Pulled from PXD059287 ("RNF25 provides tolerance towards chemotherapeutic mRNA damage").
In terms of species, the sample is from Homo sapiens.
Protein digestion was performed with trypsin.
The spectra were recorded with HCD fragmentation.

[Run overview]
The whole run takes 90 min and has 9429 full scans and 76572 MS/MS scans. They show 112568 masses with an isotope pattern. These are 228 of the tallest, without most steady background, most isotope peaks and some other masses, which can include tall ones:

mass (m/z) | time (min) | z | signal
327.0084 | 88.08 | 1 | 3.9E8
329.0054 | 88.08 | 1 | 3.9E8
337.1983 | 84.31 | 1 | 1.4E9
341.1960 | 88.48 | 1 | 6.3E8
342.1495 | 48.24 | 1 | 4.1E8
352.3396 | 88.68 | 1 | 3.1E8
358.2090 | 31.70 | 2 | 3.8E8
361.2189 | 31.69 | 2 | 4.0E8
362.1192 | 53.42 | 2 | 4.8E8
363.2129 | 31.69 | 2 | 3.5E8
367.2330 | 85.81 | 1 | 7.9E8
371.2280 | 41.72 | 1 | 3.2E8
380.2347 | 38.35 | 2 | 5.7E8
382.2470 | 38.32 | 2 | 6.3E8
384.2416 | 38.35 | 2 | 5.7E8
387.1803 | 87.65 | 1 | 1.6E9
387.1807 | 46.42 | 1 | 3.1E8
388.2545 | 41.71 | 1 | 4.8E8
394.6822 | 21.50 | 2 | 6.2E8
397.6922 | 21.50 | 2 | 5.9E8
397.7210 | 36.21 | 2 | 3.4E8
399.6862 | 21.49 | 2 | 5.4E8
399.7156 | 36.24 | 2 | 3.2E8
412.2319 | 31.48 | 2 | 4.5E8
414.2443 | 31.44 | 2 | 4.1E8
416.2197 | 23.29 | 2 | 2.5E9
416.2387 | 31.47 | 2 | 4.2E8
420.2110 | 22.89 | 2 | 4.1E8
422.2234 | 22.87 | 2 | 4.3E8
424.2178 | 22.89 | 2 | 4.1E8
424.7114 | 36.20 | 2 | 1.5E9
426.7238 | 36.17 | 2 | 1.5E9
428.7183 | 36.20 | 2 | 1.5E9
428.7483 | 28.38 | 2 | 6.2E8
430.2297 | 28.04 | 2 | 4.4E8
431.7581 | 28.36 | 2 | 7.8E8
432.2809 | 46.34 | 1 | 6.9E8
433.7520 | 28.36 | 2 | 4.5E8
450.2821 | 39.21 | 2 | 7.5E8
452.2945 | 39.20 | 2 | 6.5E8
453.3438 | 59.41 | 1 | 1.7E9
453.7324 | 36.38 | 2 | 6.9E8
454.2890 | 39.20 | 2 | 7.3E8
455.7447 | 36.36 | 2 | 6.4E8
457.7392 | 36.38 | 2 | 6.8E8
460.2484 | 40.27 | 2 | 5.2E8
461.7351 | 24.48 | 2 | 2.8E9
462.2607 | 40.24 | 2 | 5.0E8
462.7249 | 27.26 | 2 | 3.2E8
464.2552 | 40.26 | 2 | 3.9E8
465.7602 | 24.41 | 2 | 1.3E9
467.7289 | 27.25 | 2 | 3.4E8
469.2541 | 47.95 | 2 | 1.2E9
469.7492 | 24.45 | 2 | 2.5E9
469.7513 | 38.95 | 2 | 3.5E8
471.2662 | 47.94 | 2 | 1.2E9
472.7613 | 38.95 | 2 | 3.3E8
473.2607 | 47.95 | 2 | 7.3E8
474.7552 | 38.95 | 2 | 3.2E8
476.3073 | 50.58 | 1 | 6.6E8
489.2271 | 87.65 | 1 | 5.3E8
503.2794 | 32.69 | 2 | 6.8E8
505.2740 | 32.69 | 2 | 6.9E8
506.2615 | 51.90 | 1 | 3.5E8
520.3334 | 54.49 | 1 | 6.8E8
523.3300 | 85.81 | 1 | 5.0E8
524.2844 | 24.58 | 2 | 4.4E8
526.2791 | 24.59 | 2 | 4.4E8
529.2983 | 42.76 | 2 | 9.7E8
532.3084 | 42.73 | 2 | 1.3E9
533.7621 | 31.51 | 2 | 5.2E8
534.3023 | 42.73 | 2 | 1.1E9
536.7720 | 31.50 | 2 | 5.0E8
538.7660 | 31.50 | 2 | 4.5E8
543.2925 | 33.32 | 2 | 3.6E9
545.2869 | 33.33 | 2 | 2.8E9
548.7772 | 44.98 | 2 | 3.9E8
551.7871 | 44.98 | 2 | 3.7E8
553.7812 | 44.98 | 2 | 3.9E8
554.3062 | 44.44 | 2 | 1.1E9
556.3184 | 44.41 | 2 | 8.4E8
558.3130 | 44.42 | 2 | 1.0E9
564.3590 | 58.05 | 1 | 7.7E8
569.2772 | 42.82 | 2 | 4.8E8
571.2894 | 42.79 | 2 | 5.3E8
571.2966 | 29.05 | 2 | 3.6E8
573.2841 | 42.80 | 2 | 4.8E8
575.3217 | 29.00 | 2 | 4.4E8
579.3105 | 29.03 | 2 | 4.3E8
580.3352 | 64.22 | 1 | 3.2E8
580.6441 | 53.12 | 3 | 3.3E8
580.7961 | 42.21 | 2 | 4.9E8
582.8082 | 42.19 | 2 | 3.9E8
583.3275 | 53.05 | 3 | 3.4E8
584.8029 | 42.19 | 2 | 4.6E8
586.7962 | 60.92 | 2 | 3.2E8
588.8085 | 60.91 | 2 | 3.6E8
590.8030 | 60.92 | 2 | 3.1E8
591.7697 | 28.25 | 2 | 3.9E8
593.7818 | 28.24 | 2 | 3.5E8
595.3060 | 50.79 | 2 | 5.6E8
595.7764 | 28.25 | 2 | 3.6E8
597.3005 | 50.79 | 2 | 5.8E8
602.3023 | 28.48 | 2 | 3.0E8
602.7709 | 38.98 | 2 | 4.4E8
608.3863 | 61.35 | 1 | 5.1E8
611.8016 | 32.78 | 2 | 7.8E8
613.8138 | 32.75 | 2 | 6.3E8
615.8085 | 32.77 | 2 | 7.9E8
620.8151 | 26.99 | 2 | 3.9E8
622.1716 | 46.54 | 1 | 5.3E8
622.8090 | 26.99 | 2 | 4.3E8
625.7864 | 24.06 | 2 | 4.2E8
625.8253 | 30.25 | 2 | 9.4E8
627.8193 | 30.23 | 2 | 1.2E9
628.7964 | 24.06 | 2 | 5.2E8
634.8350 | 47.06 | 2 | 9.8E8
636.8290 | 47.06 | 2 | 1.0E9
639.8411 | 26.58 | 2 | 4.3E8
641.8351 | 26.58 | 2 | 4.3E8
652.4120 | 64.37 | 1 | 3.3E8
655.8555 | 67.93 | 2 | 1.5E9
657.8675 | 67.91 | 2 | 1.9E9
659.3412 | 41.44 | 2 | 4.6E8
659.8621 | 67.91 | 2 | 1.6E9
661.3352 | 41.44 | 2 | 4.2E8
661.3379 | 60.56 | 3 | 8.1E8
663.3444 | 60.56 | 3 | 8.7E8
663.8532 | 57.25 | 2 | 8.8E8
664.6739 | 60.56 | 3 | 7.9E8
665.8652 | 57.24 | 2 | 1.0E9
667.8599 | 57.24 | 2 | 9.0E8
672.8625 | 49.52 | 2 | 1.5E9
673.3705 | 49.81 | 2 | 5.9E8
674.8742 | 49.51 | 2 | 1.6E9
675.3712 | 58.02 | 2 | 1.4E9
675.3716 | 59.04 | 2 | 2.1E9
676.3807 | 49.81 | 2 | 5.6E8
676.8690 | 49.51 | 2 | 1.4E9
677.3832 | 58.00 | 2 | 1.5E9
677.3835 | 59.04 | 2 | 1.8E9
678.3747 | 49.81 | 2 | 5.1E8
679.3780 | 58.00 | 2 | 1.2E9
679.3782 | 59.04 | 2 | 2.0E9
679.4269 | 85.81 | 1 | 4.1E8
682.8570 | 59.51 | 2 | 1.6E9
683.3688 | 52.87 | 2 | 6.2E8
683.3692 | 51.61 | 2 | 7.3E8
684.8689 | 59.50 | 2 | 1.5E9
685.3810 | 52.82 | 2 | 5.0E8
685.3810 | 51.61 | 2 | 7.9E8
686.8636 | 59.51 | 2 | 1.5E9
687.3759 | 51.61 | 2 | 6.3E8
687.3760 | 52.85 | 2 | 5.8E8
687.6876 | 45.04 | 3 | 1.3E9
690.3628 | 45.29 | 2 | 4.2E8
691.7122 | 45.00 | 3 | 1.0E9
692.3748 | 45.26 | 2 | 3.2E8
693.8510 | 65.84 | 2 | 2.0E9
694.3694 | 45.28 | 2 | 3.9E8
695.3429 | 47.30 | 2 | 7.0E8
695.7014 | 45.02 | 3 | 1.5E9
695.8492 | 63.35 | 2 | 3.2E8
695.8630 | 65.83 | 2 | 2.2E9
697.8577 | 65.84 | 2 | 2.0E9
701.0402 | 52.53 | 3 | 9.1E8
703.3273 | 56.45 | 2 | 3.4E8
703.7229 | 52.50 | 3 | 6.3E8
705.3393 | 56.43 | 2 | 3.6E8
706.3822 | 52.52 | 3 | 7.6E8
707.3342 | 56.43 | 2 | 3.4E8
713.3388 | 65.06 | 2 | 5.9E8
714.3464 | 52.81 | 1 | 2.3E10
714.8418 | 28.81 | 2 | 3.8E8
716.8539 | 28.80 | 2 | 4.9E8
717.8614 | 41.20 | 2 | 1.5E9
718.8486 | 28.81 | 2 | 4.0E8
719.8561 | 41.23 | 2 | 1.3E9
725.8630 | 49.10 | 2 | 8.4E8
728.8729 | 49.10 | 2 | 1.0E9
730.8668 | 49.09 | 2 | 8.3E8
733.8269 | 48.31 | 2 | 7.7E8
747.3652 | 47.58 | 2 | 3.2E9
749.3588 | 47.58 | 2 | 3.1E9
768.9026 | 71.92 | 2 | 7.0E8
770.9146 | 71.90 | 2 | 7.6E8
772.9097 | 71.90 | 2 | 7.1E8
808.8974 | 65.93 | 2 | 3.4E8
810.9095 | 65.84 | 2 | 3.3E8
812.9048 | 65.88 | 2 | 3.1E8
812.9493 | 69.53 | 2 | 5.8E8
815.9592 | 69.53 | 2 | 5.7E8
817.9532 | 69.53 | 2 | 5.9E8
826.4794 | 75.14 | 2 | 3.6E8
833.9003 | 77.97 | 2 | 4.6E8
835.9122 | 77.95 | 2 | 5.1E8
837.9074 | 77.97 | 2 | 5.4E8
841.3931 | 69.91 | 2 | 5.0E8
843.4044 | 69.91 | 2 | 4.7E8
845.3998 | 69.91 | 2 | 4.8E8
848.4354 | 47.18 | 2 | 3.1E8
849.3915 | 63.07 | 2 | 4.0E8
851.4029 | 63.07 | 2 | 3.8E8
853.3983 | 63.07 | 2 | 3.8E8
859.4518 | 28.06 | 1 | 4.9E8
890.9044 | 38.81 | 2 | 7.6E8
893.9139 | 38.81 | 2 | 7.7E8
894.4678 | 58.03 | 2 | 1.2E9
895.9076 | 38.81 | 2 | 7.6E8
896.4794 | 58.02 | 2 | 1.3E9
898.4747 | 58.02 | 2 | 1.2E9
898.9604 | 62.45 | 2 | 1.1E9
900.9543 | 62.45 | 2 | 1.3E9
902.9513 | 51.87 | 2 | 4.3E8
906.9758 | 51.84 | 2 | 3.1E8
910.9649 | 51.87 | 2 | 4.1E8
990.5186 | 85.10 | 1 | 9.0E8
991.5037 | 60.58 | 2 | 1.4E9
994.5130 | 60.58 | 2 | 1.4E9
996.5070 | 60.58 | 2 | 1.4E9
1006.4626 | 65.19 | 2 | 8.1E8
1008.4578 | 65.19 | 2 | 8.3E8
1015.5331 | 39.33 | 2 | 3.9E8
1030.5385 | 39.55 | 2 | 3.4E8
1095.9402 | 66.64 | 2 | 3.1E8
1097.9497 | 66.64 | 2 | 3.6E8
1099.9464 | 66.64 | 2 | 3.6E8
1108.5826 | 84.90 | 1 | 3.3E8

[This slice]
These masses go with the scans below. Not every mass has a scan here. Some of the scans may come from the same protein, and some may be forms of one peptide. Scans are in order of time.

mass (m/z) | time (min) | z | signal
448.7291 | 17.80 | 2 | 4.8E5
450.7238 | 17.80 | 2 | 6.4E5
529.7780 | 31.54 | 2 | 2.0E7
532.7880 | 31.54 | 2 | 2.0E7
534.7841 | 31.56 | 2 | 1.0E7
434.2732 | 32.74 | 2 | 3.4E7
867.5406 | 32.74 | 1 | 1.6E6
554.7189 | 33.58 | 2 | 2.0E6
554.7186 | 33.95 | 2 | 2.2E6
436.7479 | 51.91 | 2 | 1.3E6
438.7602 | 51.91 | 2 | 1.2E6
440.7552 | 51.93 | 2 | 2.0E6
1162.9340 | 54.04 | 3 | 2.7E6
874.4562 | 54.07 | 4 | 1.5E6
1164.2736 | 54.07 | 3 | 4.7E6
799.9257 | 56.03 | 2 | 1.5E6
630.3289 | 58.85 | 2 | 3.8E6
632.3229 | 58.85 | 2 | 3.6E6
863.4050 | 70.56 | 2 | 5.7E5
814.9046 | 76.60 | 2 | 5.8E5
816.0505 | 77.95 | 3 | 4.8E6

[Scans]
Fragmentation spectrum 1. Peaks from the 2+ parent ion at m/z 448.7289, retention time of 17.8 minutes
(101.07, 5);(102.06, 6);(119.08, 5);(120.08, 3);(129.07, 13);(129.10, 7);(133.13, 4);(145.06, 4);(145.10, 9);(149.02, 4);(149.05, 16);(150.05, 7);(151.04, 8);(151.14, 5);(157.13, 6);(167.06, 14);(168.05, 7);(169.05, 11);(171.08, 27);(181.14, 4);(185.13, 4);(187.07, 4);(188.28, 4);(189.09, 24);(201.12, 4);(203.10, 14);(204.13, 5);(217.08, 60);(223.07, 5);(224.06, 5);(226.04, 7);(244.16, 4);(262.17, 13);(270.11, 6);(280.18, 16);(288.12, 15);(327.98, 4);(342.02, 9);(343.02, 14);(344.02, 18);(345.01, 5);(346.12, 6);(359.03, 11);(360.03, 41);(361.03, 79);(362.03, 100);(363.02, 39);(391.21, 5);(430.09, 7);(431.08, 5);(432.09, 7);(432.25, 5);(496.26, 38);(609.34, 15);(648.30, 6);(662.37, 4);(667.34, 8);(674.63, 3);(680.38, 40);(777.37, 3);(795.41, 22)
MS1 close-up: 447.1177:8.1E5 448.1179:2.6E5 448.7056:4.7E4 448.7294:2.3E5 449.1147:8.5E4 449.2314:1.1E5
Fragment annotation: y1 (151.14) | y2 (280.18) | y4 (496.26) | y5 (609.34) | y6 (680.38) | y7 (795.41) | b2 (217.08) | b3 (288.12) | y1-H2O (133.13) | y2-H2O (262.17) | y3-H2O (391.21) | y6-H2O (662.37) | b3-H2O (270.11) | a2 (189.09) | internal-SEE (346.12) | immonium E (102.06)
Leading candidate: TDAISEEK(+4.03)
Est. probability: 0.99
Next best: n/a
Protein: Small COPII coat GTPase SAR1A (SAR1A, Q9NR31)

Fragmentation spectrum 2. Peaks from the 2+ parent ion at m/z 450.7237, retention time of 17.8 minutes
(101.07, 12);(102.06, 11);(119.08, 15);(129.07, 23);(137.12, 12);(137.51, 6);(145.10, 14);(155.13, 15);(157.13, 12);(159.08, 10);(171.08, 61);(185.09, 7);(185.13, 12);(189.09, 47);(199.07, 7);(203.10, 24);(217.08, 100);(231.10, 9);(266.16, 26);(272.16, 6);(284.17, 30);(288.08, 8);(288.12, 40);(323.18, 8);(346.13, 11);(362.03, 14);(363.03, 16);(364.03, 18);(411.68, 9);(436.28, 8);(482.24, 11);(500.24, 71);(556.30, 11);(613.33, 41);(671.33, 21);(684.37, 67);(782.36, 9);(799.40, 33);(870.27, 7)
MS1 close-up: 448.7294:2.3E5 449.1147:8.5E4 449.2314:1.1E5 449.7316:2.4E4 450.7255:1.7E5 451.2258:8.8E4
Relative to scan 1, the neutral mass is about 3.99 Da heavier. The peaks in common include that scan's b2 and b3. Moved by the same mass: that scan's y1 to 155.13, y2 to 284.17, y4 to 500.24, y5 to 613.33, y6 to 684.37.
Fragment annotation: y1 (155.13) | y2 (284.17) | y4 (500.24) | y5 (613.33) | y6 (684.37) | y7 (799.40) | b2 (217.08) | b3 (288.12) | y1-H2O (137.12) | y2-H2O (266.16) | y4-H2O (482.24) | y7-NH3 (782.36) | b2-H2O (199.07) | a2 (189.09) | internal-AI-CO (157.13) | internal-AI (185.13) | internal-AIS (272.16) | internal-SEE (346.13) | immonium E (102.06)
Leading candidate: TDAISEEK(+8.01)
Est. probability: 0.99
Next best: n/a
Protein: Small COPII coat GTPase SAR1A (SAR1A, Q9NR31)

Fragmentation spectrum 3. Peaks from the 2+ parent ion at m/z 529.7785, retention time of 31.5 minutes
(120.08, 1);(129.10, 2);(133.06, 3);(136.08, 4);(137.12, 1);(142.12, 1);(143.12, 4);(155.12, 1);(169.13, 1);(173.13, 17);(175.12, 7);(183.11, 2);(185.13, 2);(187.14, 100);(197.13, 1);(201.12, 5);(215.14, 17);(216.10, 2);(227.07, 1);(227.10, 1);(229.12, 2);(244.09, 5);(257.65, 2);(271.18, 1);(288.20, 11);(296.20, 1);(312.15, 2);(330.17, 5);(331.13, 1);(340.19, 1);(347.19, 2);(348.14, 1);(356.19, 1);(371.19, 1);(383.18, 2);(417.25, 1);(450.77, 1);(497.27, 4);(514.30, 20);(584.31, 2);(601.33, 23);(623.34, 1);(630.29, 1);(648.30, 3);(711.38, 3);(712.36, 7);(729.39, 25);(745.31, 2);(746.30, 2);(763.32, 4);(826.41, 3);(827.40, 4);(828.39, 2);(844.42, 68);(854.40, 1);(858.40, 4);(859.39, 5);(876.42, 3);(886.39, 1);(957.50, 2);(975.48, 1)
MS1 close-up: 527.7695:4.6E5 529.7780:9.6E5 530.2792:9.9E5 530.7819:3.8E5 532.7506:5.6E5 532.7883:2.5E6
Fragment annotation: y1 (175.12) | y2 (288.20) | y3 (417.25) | y4 (514.30) | y4++ (257.65) | y5 (601.33) | y6 (729.39) | y7 (844.42) | y8 (957.50) | b2 (215.14) | b3 (330.17) | y2-NH3 (271.18) | y4-NH3 (497.27) | y5-NH3 (584.31) | y6-H2O (711.38) | y6-NH3 (712.36) | y6-H2O++ (356.19) | y7-H2O (826.41) | b2-H2O (197.13) | b3-H2O (312.15) | a2 (187.14) | internal-LD-CO (201.12) | internal-QS (216.10) | internal-PE (227.10) | internal-LD (229.12) | internal-DQ (244.09) | internal-DQS (331.13) | internal-PEL (340.19)
Leading candidate: TLDQSPELR
Est. probability: 0.99
Next best: n/a
Protein: Serine/threonine-protein kinase mTOR (MTOR, P42345)

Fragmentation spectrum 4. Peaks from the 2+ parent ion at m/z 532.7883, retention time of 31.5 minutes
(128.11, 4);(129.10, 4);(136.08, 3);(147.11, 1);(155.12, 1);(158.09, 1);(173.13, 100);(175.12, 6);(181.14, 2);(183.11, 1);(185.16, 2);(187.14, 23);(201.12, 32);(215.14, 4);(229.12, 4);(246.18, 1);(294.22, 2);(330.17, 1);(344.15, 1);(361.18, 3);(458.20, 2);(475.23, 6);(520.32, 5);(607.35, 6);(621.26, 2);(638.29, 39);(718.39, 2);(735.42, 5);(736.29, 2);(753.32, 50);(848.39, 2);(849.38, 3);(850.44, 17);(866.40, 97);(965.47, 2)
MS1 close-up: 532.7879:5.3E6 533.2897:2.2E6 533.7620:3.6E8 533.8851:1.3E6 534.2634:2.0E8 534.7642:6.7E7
Against scan 3, the neutral mass is about 6.02 Da heavier. Recurring here: that scan's b2 and b3. Shifted by that mass: scan 3's y1 to 181.14, y2 to 294.22, y4 to 520.32, y5 to 607.35, y7 to 850.44.
Fragment annotation: y1 (181.14) | y2 (294.22) | y4 (520.32) | y5 (607.35) | y7 (850.44) | b2 (215.14) | b3 (330.17) | a2 (187.14)
Leading candidate: TLDQSPELR(+6.02)
Est. probability: 0.90
Next best: n/a
Protein: Serine/threonine-protein kinase mTOR (MTOR, P42345)

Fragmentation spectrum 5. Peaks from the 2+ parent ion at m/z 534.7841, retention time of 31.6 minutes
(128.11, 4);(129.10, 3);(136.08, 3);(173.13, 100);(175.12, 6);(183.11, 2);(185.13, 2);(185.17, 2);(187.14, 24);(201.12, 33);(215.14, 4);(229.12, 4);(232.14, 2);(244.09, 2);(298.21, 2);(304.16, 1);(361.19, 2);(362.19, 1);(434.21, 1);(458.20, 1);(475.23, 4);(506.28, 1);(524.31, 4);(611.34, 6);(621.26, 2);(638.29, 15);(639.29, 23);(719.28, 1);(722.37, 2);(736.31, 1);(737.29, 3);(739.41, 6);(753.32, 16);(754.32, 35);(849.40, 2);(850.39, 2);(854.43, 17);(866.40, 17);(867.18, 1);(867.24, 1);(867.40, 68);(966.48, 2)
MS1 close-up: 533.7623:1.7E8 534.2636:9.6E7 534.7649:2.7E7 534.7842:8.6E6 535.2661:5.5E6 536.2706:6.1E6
Against scan 3, the neutral mass is about 10.01 Da heavier. The peaks in common include that scan's b2. Shifted by that mass: that scan's y1 to 185.13, y2 to 298.21, y4 to 524.31, y5 to 611.34, y6 to 739.41.
Fragment annotation: y1 (185.13) | y2 (298.21) | y4 (524.31) | y5 (611.34) | y6 (739.41) | y7 (854.43) | b2 (215.14) | y6-NH3 (722.37) | b7-NH3 (754.32) | b8-NH3 (867.40) | a2 (187.14)
Leading candidate: TLDQSPELR(+10.01)
Est. probability: 0.99
Next best: n/a
Protein: Serine/threonine-protein kinase mTOR (MTOR, P42345)

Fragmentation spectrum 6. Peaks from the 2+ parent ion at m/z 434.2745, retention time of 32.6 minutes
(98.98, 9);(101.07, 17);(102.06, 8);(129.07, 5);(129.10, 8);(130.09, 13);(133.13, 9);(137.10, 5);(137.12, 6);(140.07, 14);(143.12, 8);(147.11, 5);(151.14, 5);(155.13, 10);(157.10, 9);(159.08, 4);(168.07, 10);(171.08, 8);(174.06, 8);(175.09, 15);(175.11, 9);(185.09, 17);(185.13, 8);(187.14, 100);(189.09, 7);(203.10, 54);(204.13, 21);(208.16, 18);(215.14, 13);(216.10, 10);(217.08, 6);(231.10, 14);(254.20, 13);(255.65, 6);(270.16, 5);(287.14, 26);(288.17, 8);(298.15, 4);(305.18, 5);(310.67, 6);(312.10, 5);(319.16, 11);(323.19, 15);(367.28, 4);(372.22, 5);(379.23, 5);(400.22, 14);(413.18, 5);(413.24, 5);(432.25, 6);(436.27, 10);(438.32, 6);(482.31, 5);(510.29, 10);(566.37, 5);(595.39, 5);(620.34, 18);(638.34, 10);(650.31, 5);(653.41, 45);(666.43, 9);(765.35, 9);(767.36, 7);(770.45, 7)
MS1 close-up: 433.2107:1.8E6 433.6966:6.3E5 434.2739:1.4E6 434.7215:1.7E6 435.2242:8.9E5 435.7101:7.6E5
Fragment annotation: y1 (155.13) | y2 (254.20) | y3 (367.28) | y4 (438.32) | y5 (566.37) | y6 (653.41) | b2 (215.14) | y1-H2O (137.12) | a2 (187.14) | internal-SQA (287.14) | internal-LSQA (400.22) | immonium Q (101.07)
Leading candidate: TLSQAIVK(+8.01)
Est. probability: 0.99
Next best: n/a
Protein: U2 snRNP-associated SURP motif-containing protein (U2SURP, O15042)

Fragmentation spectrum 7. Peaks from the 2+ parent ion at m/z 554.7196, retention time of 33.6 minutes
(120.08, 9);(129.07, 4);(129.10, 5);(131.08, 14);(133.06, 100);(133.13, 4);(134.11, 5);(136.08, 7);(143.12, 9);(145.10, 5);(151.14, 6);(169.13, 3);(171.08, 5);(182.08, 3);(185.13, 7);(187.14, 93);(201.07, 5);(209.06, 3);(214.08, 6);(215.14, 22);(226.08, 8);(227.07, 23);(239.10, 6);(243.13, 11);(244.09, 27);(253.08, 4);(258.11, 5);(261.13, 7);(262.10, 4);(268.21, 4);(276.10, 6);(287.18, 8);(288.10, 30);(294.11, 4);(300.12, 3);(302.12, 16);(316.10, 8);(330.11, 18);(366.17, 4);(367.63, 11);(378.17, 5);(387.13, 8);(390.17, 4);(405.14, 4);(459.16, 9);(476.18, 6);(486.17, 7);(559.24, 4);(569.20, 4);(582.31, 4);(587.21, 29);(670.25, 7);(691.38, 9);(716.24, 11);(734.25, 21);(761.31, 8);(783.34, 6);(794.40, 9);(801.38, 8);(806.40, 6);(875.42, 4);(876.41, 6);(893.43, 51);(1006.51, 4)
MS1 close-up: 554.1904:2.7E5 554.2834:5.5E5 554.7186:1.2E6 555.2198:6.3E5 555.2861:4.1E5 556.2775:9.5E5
Fragment annotation: y1 (133.06) | y2 (262.10) | b2 (330.11) | b3 (459.16) | b4 (587.21) | b5 (734.25) | y2-H2O (244.09) | y6-H2O (761.31) | b4-H2O (569.20) | b5-CH4SO (670.25) | b5-H2O (716.24) | b6-CH4SO (783.34) | a2 (302.12) | internal-M[+15.9949]LE (390.17) | internal-C[+125.0477]EQ (486.17)
Leading candidate: TC[+125.0477]EQM[+15.9949]LEN
Est. probability: 0.90
Next best: n/a
Protein: Mediator of RNA polymerase II transcription subunit 11 (MED11, Q9P086)

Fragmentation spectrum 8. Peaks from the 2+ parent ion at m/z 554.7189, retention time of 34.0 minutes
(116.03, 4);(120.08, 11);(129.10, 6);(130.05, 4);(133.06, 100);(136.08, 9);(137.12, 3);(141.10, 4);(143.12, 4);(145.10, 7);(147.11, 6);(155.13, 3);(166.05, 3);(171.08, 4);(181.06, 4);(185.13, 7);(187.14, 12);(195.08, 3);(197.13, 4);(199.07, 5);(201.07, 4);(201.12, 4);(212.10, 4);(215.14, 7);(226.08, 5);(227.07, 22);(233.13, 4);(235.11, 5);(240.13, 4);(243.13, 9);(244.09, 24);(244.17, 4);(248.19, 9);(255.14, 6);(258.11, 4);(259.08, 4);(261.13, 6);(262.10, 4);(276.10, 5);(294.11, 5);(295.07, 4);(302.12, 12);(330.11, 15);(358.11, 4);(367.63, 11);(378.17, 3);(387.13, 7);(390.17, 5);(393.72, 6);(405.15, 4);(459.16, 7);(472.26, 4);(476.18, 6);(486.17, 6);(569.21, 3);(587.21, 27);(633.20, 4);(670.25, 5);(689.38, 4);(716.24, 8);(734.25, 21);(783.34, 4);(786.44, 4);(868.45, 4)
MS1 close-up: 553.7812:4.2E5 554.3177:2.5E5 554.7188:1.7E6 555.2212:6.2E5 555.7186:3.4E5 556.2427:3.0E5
The same precursor as scan 7 and at about the same time. The peaks in common include scan 7's b2, b3, b4, b5, y1 and y2.
Fragment annotation: y1 (133.06) | y2 (262.10) | b2 (330.11) | b3 (459.16) | b4 (587.21) | b5 (734.25) | y1-NH3 (116.03) | y2-H2O (244.09) | b4-H2O (569.21) | b5-CH4SO (670.25) | b5-H2O (716.24) | b6-CH4SO (783.34) | a2 (302.12) | internal-LE-CO (215.14) | internal-M[+15.9949]L-CO (233.13) | internal-LE (243.13) | internal-EQ (258.11) | internal-M[+15.9949]L (261.13) | internal-QM[+15.9949] (276.10) | internal-C[+125.0477]E (358.11) | internal-EQM[+15.9949]-H2O (387.13) | internal-M[+15.9949]LE (390.17) | internal-EQM[+15.9949] (405.15) | internal-C[+125.0477]EQ (486.17) | internal-C[+125.0477]EQM[+15.9949] (633.20)
Leading candidate: TC[+125.0477]EQM[+15.9949]LEN
Est. probability: 0.90
Next best: n/a
Protein: Mediator of RNA polymerase II transcription subunit 11 (MED11, Q9P086)

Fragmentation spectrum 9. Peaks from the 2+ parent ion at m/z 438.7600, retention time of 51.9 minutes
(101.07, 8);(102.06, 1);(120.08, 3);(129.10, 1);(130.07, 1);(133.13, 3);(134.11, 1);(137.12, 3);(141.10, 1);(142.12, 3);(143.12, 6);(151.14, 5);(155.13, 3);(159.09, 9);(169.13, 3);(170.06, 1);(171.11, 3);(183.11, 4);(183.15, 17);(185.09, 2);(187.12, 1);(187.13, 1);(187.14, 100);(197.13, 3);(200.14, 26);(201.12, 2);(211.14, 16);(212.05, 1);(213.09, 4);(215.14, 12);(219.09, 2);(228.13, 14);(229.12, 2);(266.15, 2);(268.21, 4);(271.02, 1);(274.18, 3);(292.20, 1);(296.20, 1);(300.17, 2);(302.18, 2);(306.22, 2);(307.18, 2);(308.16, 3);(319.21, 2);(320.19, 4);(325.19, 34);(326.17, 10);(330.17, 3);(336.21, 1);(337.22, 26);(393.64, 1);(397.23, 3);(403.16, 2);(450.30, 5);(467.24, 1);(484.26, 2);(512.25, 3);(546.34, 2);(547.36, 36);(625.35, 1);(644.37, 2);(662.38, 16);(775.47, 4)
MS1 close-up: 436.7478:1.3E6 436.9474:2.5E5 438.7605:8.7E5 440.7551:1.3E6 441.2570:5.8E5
Fragment annotation: y1 (151.14) | y2 (337.22) | y3 (450.30) | y4 (547.36) | y4++ (274.18) | y5 (662.38) | y6 (775.47) | b2 (215.14) | b3 (330.17) | y1-H2O (133.13) | y1-NH3 (134.11) | y2-H2O (319.21) | y2-NH3 (320.19) | y5-H2O (644.37) | b2-H2O (197.13) | a2 (187.14) | internal-PL-CO (183.15) | internal-DP-CO (185.09) | internal-LD-CO (201.12) | internal-PL (211.14) | internal-DP (213.09) | internal-LD (229.12) | internal-LW (300.17) | internal-LDP (326.17) | internal-PLW (397.23) | internal-DPLW (512.25) | immonium W (159.09)
Leading candidate: TLDPLWK(+4.03)
Est. probability: 0.99
Next best: n/a
Protein: Serine/threonine-protein kinase MRCK beta (CDC42BPB, Q9Y5S2)

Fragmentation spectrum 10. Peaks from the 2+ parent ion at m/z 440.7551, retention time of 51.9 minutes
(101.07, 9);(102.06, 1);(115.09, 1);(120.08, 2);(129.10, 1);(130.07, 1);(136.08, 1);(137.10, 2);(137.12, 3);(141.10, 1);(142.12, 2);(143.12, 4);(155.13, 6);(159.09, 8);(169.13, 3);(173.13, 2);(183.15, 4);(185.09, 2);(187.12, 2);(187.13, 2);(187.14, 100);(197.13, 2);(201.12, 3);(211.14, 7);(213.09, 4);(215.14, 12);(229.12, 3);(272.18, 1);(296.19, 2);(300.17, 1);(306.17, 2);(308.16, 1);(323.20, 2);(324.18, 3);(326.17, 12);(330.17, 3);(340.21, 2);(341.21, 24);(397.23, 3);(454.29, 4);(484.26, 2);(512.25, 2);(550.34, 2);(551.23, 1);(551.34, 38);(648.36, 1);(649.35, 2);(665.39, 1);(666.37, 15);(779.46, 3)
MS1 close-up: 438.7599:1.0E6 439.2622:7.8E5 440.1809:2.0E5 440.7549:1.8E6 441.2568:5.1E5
Compared with scan 9, the neutral mass is about 3.99 Da heavier. Shared peaks include that scan's b2 and b3. Moved by the same mass: that scan's y1 to 155.13, y2 to 341.21, y3 to 454.29, y4 to 551.34, y5 to 666.37.
Fragment annotation: y1 (155.13) | y2 (341.21) | y3 (454.29) | y4 (551.34) | y5 (666.37) | y6 (779.46) | b2 (215.14) | b3 (330.17) | y1-H2O (137.12) | y2-H2O (323.20) | y2-NH3 (324.18) | y5-H2O (648.36) | b2-H2O (197.13) | a2 (187.14) | internal-PL-CO (183.15) | internal-DP-CO (185.09) | internal-LD-CO (201.12) | internal-PL (211.14) | internal-DP (213.09) | internal-LD (229.12) | internal-LW-CO (272.18) | internal-LW (300.17) | internal-LDP (326.17) | internal-PLW (397.23) | immonium W (159.09)
Leading candidate: TLDPLWK(+8.01)
Est. probability: 0.99
Next best: n/a
Protein: Serine/threonine-protein kinase MRCK beta (CDC42BPB, Q9Y5S2)

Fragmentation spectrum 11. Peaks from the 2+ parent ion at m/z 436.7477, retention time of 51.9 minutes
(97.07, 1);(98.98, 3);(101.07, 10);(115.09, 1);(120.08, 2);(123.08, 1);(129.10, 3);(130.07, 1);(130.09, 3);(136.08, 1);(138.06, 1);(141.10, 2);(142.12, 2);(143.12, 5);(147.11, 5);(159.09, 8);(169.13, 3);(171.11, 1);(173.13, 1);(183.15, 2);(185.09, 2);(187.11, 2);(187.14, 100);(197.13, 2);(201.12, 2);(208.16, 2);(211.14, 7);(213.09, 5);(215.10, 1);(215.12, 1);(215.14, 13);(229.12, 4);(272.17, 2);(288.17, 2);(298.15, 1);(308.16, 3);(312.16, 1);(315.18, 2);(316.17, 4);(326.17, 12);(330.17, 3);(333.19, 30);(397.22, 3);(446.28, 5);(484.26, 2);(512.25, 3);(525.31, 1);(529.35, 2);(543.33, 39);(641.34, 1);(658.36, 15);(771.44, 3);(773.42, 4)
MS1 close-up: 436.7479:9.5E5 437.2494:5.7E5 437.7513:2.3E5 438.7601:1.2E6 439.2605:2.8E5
Against scan 9, this peptide measures about 4.02 Da lighter. The peaks in common include scan 9's b2 and b3. Shifted by that mass, divided by the ion's charge: that scan's y1 to 147.11, y2 to 333.19, y3 to 446.28, y4 to 543.33, y4++ to 272.17.
Fragment annotation: y1 (147.11) | y2 (333.19) | y3 (446.28) | y4 (543.33) | y4++ (272.17) | y5 (658.36) | y6 (771.44) | b2 (215.14) | b3 (330.17) | y1-H2O (129.10) | y1-NH3 (130.09) | y2-H2O (315.18) | y2-NH3 (316.17) | b2-H2O (197.13) | b3-H2O (312.16) | a2 (187.14) | internal-PL-CO (183.15) | internal-DP-CO (185.09) | internal-LD-CO (201.12) | internal-PL (211.14) | internal-DP (213.09) | internal-LD (229.12) | internal-LDP (326.17) | internal-PLW (397.22) | internal-DPLW (512.25) | immonium W (159.09)
Leading candidate: TLDPLWK
Est. probability: 0.99
Next best: n/a
Protein: Serine/threonine-protein kinase MRCK beta (CDC42BPB, Q9Y5S2)

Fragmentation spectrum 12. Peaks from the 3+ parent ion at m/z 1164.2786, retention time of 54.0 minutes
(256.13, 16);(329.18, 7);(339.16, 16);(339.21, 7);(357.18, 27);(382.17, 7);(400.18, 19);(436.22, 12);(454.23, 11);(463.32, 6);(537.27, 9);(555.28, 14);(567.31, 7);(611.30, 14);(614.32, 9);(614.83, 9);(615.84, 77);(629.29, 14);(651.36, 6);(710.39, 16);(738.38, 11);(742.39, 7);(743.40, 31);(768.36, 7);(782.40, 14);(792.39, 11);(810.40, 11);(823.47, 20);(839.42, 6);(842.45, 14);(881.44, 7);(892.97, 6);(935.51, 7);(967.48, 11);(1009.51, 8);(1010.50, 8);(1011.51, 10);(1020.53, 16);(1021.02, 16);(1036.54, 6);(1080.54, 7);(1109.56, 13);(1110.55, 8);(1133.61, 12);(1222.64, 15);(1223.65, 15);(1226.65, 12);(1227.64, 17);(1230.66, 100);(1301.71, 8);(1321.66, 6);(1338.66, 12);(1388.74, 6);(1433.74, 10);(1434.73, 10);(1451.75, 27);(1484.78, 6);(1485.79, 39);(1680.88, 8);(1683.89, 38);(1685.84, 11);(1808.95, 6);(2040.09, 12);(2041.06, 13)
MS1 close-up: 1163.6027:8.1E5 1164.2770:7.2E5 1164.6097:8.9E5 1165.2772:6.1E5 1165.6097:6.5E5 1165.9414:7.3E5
Fragment annotation: y4 (463.32) | y8 (935.51) | y10 (1133.61) | y10++ (567.31) | y11 (1230.66) | y11++ (615.84) | y12 (1301.71) | y12++ (651.36) | y13 (1388.74) | y14 (1485.79) | y14++ (743.40) | y16 (1683.89) | y16++ (842.45) | y17++ (892.97) | y20++ (1020.53) | b6 (629.29) | b8 (839.42) | b9 (967.48) | b13 (1338.66) | b14 (1451.75) | b14-H2O (1433.74) | b14-NH3 (1434.73) | internal-PSA (256.13) | internal-LQS (329.18) | internal-PSAT (357.18) | internal-QPSS (400.18) | internal-PSATP (454.23) | internal-PSATPT (555.28)
Leading candidate: TQPSSQPLQSGQVLPSATPTPSAPPTSQQELQAK(+4.03)
Est. probability: 0.90
Next best: n/a
Protein: Nuclear receptor coactivator 5 (NCOA5, Q9HCD5)

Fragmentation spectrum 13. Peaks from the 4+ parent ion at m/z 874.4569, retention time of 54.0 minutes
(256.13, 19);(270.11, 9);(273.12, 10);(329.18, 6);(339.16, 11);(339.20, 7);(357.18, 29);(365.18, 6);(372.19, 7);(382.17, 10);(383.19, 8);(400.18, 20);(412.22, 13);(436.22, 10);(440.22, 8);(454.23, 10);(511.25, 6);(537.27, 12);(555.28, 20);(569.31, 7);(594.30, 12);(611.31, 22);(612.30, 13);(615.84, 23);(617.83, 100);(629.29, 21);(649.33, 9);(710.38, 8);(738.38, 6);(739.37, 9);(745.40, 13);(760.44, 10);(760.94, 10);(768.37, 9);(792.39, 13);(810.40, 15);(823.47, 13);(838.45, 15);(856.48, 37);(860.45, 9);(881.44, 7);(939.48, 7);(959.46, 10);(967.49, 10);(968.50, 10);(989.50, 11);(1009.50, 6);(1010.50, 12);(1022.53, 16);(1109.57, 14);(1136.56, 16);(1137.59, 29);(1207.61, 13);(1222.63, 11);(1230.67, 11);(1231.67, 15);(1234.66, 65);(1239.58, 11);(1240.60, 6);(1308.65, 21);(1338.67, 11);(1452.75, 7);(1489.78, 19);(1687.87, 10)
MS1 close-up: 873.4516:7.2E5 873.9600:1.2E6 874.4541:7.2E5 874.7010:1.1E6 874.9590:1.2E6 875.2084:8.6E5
Against scan 12, this peptide measures about 3.98 Da heavier. The peaks in common include that scan's b6, b9 and b13. Shifted by that mass, divided by the ion's charge: scan 12's y10 to 1137.59, y10++ to 569.31, y11 to 1234.66, y11++ to 617.83, y14 to 1489.78.
Fragment annotation: y10 (1137.59) | y10++ (569.31) | y11 (1234.66) | y11++ (617.83) | y14 (1489.78) | y14++ (745.40) | y16 (1687.87) | y20++ (1022.53) | b6 (629.29) | b9 (967.49) | b13 (1338.67) | internal-PSA (256.13) | internal-QSG (273.12) | internal-LQS (329.18) | internal-QPL (339.20) | internal-PSAT (357.18) | internal-SGQV (372.19) | internal-QPSS (400.18) | internal-PSATP (454.23) | internal-PPTSQ (511.25) | internal-PSATPT (555.28)
Leading candidate: TQPSSQPLQSGQVLPSATPTPSAPPTSQQELQAK(+8.01)
Est. probability: 0.90
Next best: n/a
Protein: Nuclear receptor coactivator 5 (NCOA5, Q9HCD5)

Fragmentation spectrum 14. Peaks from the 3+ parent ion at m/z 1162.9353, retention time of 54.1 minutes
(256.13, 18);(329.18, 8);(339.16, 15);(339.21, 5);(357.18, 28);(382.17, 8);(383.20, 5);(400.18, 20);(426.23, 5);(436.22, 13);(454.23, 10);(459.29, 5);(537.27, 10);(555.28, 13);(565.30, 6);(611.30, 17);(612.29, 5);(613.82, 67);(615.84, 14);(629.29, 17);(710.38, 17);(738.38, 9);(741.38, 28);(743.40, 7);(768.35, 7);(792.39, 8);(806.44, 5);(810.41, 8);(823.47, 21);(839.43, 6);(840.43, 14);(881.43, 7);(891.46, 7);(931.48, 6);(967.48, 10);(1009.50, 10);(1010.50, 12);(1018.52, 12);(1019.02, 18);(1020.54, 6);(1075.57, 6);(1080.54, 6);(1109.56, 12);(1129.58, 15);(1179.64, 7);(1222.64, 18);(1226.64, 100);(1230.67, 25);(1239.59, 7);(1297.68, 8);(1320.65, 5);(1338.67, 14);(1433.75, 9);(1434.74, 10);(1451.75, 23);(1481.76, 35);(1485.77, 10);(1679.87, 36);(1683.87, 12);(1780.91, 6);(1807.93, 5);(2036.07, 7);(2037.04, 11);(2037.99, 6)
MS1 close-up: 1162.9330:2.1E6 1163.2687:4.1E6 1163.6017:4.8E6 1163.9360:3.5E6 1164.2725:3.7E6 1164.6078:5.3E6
Relative to scan 12, this peptide measures about 4.03 Da lighter. Recurring here: that scan's b6, b8, b9, b13 and b14. Moved by the same mass, divided by the ion's charge: scan 12's y4 to 459.29, y8 to 931.48, y10 to 1129.58, y10++ to 565.30, y11 to 1226.64.
Fragment annotation: y4 (459.29) | y8 (931.48) | y10 (1129.58) | y10++ (565.30) | y11 (1226.64) | y11++ (613.82) | y12 (1297.68) | y14 (1481.76) | y14++ (741.38) | y16 (1679.87) | y16++ (840.43) | y17 (1780.91) | y20++ (1018.52) | b6 (629.29) | b8 (839.43) | b9 (967.48) | b12 (1239.59) | b13 (1338.67) | b14 (1451.75) | b18 (1807.93) | y3-NH3 (329.18) | b13-H2O (1320.65) | b14-H2O (1433.75) | b14-NH3 (1434.74) | internal-PSA (256.13) | internal-QPL (339.21) | internal-PSAT (357.18) | internal-PTPS (383.20) | internal-QPSS (400.18) | internal-SQPL (426.23) | internal-PSATP (454.23) | internal-PSATPT (555.28) | y20++ isotope (1019.02)
Leading candidate: TQPSSQPLQSGQVLPSATPTPSAPPTSQQELQAK
Est. probability: 0.90
Next best: n/a
Protein: Nuclear receptor coactivator 5 (NCOA5, Q9HCD5)

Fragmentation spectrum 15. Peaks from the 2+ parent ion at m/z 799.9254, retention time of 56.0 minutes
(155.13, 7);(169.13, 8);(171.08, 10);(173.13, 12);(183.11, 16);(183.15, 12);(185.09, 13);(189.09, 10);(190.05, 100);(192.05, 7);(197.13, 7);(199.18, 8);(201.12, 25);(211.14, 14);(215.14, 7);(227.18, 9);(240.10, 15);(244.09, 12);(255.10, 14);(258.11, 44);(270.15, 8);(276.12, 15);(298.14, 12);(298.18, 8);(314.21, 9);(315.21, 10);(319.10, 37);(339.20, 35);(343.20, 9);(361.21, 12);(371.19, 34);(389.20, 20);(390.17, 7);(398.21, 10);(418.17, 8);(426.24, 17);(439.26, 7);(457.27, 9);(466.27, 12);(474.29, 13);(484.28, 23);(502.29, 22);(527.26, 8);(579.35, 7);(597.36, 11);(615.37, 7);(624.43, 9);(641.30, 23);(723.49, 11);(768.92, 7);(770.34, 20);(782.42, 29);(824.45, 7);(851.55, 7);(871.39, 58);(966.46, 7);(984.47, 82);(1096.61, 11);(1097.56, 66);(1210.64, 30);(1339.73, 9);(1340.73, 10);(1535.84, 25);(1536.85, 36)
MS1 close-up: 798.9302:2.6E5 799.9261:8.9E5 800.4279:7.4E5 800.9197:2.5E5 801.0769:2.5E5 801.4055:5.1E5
Fragment annotation: y1 (155.13) | y3 (398.21) | y4 (527.26) | y5 (641.30) | y6 (770.34) | y7 (871.39) | y8 (984.47) | y9 (1097.56) | y10 (1210.64) | b2 (189.09) | b3 (276.12) | b4 (389.20) | b5 (502.29) | b6 (615.37) | y8-H2O (966.46) | b2-H2O (171.08) | b3-H2O (258.11) | b4-H2O (371.19) | b5-H2O (484.28) | b6-H2O (597.36) | a4 (361.21) | a5 (474.29) | internal-SL-CO (173.13) | internal-SL-H2O (183.11) | internal-LT-H2O (197.13) | internal-LL-CO (199.18) | internal-SL (201.12) | internal-LT (215.14) | internal-LL (227.18) | internal-EN (244.09) | internal-SLL (314.21) | internal-ILTE (457.27)
Leading candidate: TSSLLILTENENEK(+8.01)
Est. probability: 0.99
Next best: n/a
Protein: Serine/threonine-protein kinase MRCK beta (CDC42BPB, Q9Y5S2)

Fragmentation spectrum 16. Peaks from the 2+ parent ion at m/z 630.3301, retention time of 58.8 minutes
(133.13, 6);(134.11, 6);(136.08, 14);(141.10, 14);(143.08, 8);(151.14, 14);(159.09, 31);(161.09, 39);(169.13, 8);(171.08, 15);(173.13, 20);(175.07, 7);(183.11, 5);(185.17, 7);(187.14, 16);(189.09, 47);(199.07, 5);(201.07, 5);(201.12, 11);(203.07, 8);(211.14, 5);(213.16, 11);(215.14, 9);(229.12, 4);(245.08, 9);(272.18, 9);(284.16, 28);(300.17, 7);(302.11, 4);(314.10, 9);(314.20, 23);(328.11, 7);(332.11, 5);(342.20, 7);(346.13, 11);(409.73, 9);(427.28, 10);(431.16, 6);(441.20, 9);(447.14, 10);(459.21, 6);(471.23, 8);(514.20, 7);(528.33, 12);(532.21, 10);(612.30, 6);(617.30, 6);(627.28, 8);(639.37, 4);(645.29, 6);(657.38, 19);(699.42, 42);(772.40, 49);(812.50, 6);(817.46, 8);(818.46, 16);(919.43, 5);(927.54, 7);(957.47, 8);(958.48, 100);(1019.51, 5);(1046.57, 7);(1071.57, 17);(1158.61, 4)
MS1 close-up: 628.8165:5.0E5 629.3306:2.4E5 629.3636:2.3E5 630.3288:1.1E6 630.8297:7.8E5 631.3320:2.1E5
Fragment annotation: y1 (151.14) | y2 (314.20) | y3 (427.28) | y4 (528.33) | y5 (657.38) | y6 (772.40) | y7 (958.48) | y8 (1071.57) | y9 (1158.61) | b2 (189.09) | y1-H2O (133.13) | y1-NH3 (134.11) | y5-H2O (639.37) | y7-NH3++ (471.23) | b2-H2O (171.08) | b3-H2O (284.16) | a2 (161.09) | internal-SI-CO (173.13) | internal-SI-H2O (183.11) | internal-TL-CO (187.14) | internal-SI (201.12) | internal-TL (215.14) | internal-DE (245.08) | internal-IW-CO (272.18) | internal-IW (300.17) | internal-WD (302.11) | internal-DET-H2O (328.11) | internal-DET (346.13) | internal-WDE (431.16) | internal-DETL (459.21) | internal-WDET (532.21) | immonium Y (136.08) | immonium W (159.09)
Leading candidate: TSIWDETLYK(+4.03)
Est. probability: 0.99
Next best: n/a
Protein: Ras-related GTP-binding protein A (RRAGA, Q7L523) (or a close relative)

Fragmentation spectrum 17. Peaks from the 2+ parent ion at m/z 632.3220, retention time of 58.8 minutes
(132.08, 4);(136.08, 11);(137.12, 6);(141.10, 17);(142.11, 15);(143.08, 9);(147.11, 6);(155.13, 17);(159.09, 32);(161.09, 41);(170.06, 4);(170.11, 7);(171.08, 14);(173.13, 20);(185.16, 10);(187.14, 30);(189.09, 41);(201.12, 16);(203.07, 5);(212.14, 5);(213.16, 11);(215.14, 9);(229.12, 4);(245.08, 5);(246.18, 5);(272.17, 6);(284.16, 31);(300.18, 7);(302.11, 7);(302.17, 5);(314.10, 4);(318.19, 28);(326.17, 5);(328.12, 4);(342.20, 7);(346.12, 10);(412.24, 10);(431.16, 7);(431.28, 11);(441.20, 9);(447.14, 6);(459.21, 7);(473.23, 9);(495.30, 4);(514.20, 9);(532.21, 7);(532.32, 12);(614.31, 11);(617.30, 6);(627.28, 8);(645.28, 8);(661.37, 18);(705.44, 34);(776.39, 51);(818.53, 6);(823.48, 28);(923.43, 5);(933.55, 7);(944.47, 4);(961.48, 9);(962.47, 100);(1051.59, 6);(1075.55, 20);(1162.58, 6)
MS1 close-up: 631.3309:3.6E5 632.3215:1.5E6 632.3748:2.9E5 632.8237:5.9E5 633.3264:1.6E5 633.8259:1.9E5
Compared with scan 16, the neutral mass is about 3.98 Da heavier. The peaks in common include that scan's b2. Moved by the same mass: scan 16's y1 to 155.13, y2 to 318.19, y3 to 431.28, y4 to 532.32, y5 to 661.37.
Fragment annotation: y1 (155.13) | y2 (318.19) | y3 (431.28) | y4 (532.32) | y5 (661.37) | y6 (776.39) | y7 (962.47) | y8 (1075.55) | y9 (1162.58) | b2 (189.09) | b3 (302.17) | y1-H2O (137.12) | y7-H2O (944.47) | y7-NH3++ (473.23) | b2-H2O (171.08) | b3-H2O (284.16) | a2 (161.09) | internal-SI-CO (173.13) | internal-TL-CO (187.14) | internal-SI (201.12) | internal-TL (215.14) | internal-DE (245.08) | internal-WD (302.11) | internal-DET-H2O (328.12) | internal-DET (346.12) | internal-WDE (431.16) | internal-DETL (459.21) | internal-WDET (532.21) | immonium Y (136.08) | immonium W (159.09)
Leading candidate: TSIWDETLYK(+8.01)
Est. probability: 0.99
Next best: n/a
Protein: Ras-related GTP-binding protein A (RRAGA, Q7L523) (or a close relative)

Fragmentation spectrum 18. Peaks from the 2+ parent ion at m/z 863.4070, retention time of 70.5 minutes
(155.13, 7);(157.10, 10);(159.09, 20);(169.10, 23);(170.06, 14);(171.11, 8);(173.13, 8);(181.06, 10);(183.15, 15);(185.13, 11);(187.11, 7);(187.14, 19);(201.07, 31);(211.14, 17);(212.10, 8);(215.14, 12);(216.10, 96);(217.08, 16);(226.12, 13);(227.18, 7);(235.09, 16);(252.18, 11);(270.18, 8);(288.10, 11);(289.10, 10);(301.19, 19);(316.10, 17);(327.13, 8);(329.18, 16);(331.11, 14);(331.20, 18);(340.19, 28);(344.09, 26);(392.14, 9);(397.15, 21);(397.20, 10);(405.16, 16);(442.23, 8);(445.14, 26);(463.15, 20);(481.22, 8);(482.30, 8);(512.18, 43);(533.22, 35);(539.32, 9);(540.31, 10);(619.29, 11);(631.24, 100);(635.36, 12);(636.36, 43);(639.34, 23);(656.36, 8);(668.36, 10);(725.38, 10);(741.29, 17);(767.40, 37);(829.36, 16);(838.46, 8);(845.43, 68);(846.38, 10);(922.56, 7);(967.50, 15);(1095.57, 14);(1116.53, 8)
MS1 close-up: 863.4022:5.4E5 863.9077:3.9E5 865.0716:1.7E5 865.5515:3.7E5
Fragment annotation: y2 (235.09) | y3 (463.15) | y5 (631.24) | b2 (216.10) | b3 (329.18) | b5 (539.32) | b6 (668.36) | b7 (725.38) | b8 (838.46) | b9 (967.50) | b10 (1095.57) | y2-H2O (217.08) | y3-H2O (445.14) | y6-H2O (741.29) | a3 (301.19) | internal-PLE (340.19) | internal-PAC[+125.0477] (397.15) | internal-PAC[+125.0477]D (512.18) | internal-PLEGLE (639.34)
Leading candidate: SQLPLEGLEQPAC[+125.0477]DT
Est. probability: 0.90
Next best: n/a
Protein: Serine/threonine-protein kinase MRCK beta (CDC42BPB, Q9Y5S2)

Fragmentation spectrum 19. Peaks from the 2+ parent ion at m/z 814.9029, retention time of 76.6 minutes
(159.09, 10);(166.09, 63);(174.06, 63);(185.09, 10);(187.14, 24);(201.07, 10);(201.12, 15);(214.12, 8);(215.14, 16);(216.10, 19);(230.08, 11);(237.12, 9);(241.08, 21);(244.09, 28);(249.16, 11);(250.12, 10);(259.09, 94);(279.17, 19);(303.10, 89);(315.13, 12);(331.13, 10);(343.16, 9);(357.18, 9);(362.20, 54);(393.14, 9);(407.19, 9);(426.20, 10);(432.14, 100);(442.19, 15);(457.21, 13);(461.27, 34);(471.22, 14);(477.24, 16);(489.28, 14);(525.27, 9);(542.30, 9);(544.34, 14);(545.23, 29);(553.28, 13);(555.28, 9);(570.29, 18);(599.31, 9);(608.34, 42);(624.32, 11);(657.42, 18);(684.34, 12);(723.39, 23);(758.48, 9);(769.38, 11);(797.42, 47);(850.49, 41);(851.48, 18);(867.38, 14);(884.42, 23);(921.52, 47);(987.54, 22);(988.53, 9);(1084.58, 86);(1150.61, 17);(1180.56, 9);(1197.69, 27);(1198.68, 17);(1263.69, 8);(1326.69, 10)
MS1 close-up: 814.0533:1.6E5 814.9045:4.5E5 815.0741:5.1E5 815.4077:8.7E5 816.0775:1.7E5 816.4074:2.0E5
Fragment annotation: y3 (362.20) | y4 (461.27) | y5 (608.34) | y6 (850.49) | y7 (921.52) | y8 (1084.58) | b1 (174.06) | b2 (303.10) | b3 (432.14) | b4 (545.23) | internal-SQ (216.10) | internal-EE-H2O (241.08) | internal-EE (259.09) | internal-YAK(+114.04) (477.24) | internal-YAK(+114.04)F (624.32)
Leading candidate: (+42.01)-MEEIYAK(+114.04)FVSQK
Est. probability: 0.99
Next best: n/a
Protein: Nucleoporin Nup43 (NUP43, Q8NFH3)

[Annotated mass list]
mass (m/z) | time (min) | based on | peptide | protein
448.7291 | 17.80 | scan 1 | TDAISEEK(+4.03) | SAR1A
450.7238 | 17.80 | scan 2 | TDAISEEK(+8.01) | SAR1A
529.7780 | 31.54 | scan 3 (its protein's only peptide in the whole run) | TLDQSPELR | MTOR (rests on one peptide)
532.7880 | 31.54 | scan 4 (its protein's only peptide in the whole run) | TLDQSPELR(+6.02) | MTOR (rests on one peptide)
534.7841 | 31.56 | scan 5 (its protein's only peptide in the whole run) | TLDQSPELR(+10.01) | MTOR (rests on one peptide)
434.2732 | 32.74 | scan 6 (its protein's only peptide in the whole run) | TLSQAIVK(+8.01) | U2SURP (rests on one peptide)
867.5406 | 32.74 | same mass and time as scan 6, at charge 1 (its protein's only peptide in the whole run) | TLSQAIVK(+8.01) | U2SURP (rests on one peptide)
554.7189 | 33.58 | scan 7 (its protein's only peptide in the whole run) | TC[+125.0477]EQM[+15.9949]LEN | MED11 (rests on one peptide)
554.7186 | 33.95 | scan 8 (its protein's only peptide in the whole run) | TC[+125.0477]EQM[+15.9949]LEN | MED11 (rests on one peptide)
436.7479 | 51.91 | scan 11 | TLDPLWK | CDC42BPB
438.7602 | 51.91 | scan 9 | TLDPLWK(+4.03) | CDC42BPB
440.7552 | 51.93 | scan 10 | TLDPLWK(+8.01) | CDC42BPB
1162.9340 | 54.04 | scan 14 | TQPSSQPLQSGQVLPSATPTPSAPPTSQQELQAK | NCOA5
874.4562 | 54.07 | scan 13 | TQPSSQPLQSGQVLPSATPTPSAPPTSQQELQAK(+8.01) | NCOA5
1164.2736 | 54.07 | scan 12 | TQPSSQPLQSGQVLPSATPTPSAPPTSQQELQAK(+4.03) | NCOA5
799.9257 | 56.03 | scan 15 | TSSLLILTENENEK(+8.01) | CDC42BPB
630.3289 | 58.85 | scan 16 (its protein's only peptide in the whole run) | TSIWDETLYK(+4.03) | RRAGA (or a close relative) (rests on one peptide)
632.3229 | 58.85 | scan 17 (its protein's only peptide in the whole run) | TSIWDETLYK(+8.01) | RRAGA (or a close relative) (rests on one peptide)
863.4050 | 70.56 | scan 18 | SQLPLEGLEQPAC[+125.0477]DT | CDC42BPB
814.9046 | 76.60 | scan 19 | (+42.01)-MEEIYAK(+114.04)FVSQK | NUP43
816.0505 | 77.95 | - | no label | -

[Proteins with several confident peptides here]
- Scans 9, 10, 11, 15 and 18: 3 peptides of Serine/threonine-protein kinase MRCK beta (CDC42BPB, Q9Y5S2). These scans cover residues 858-864, 1189-1202 and 1697-1711 of its 1711 residues.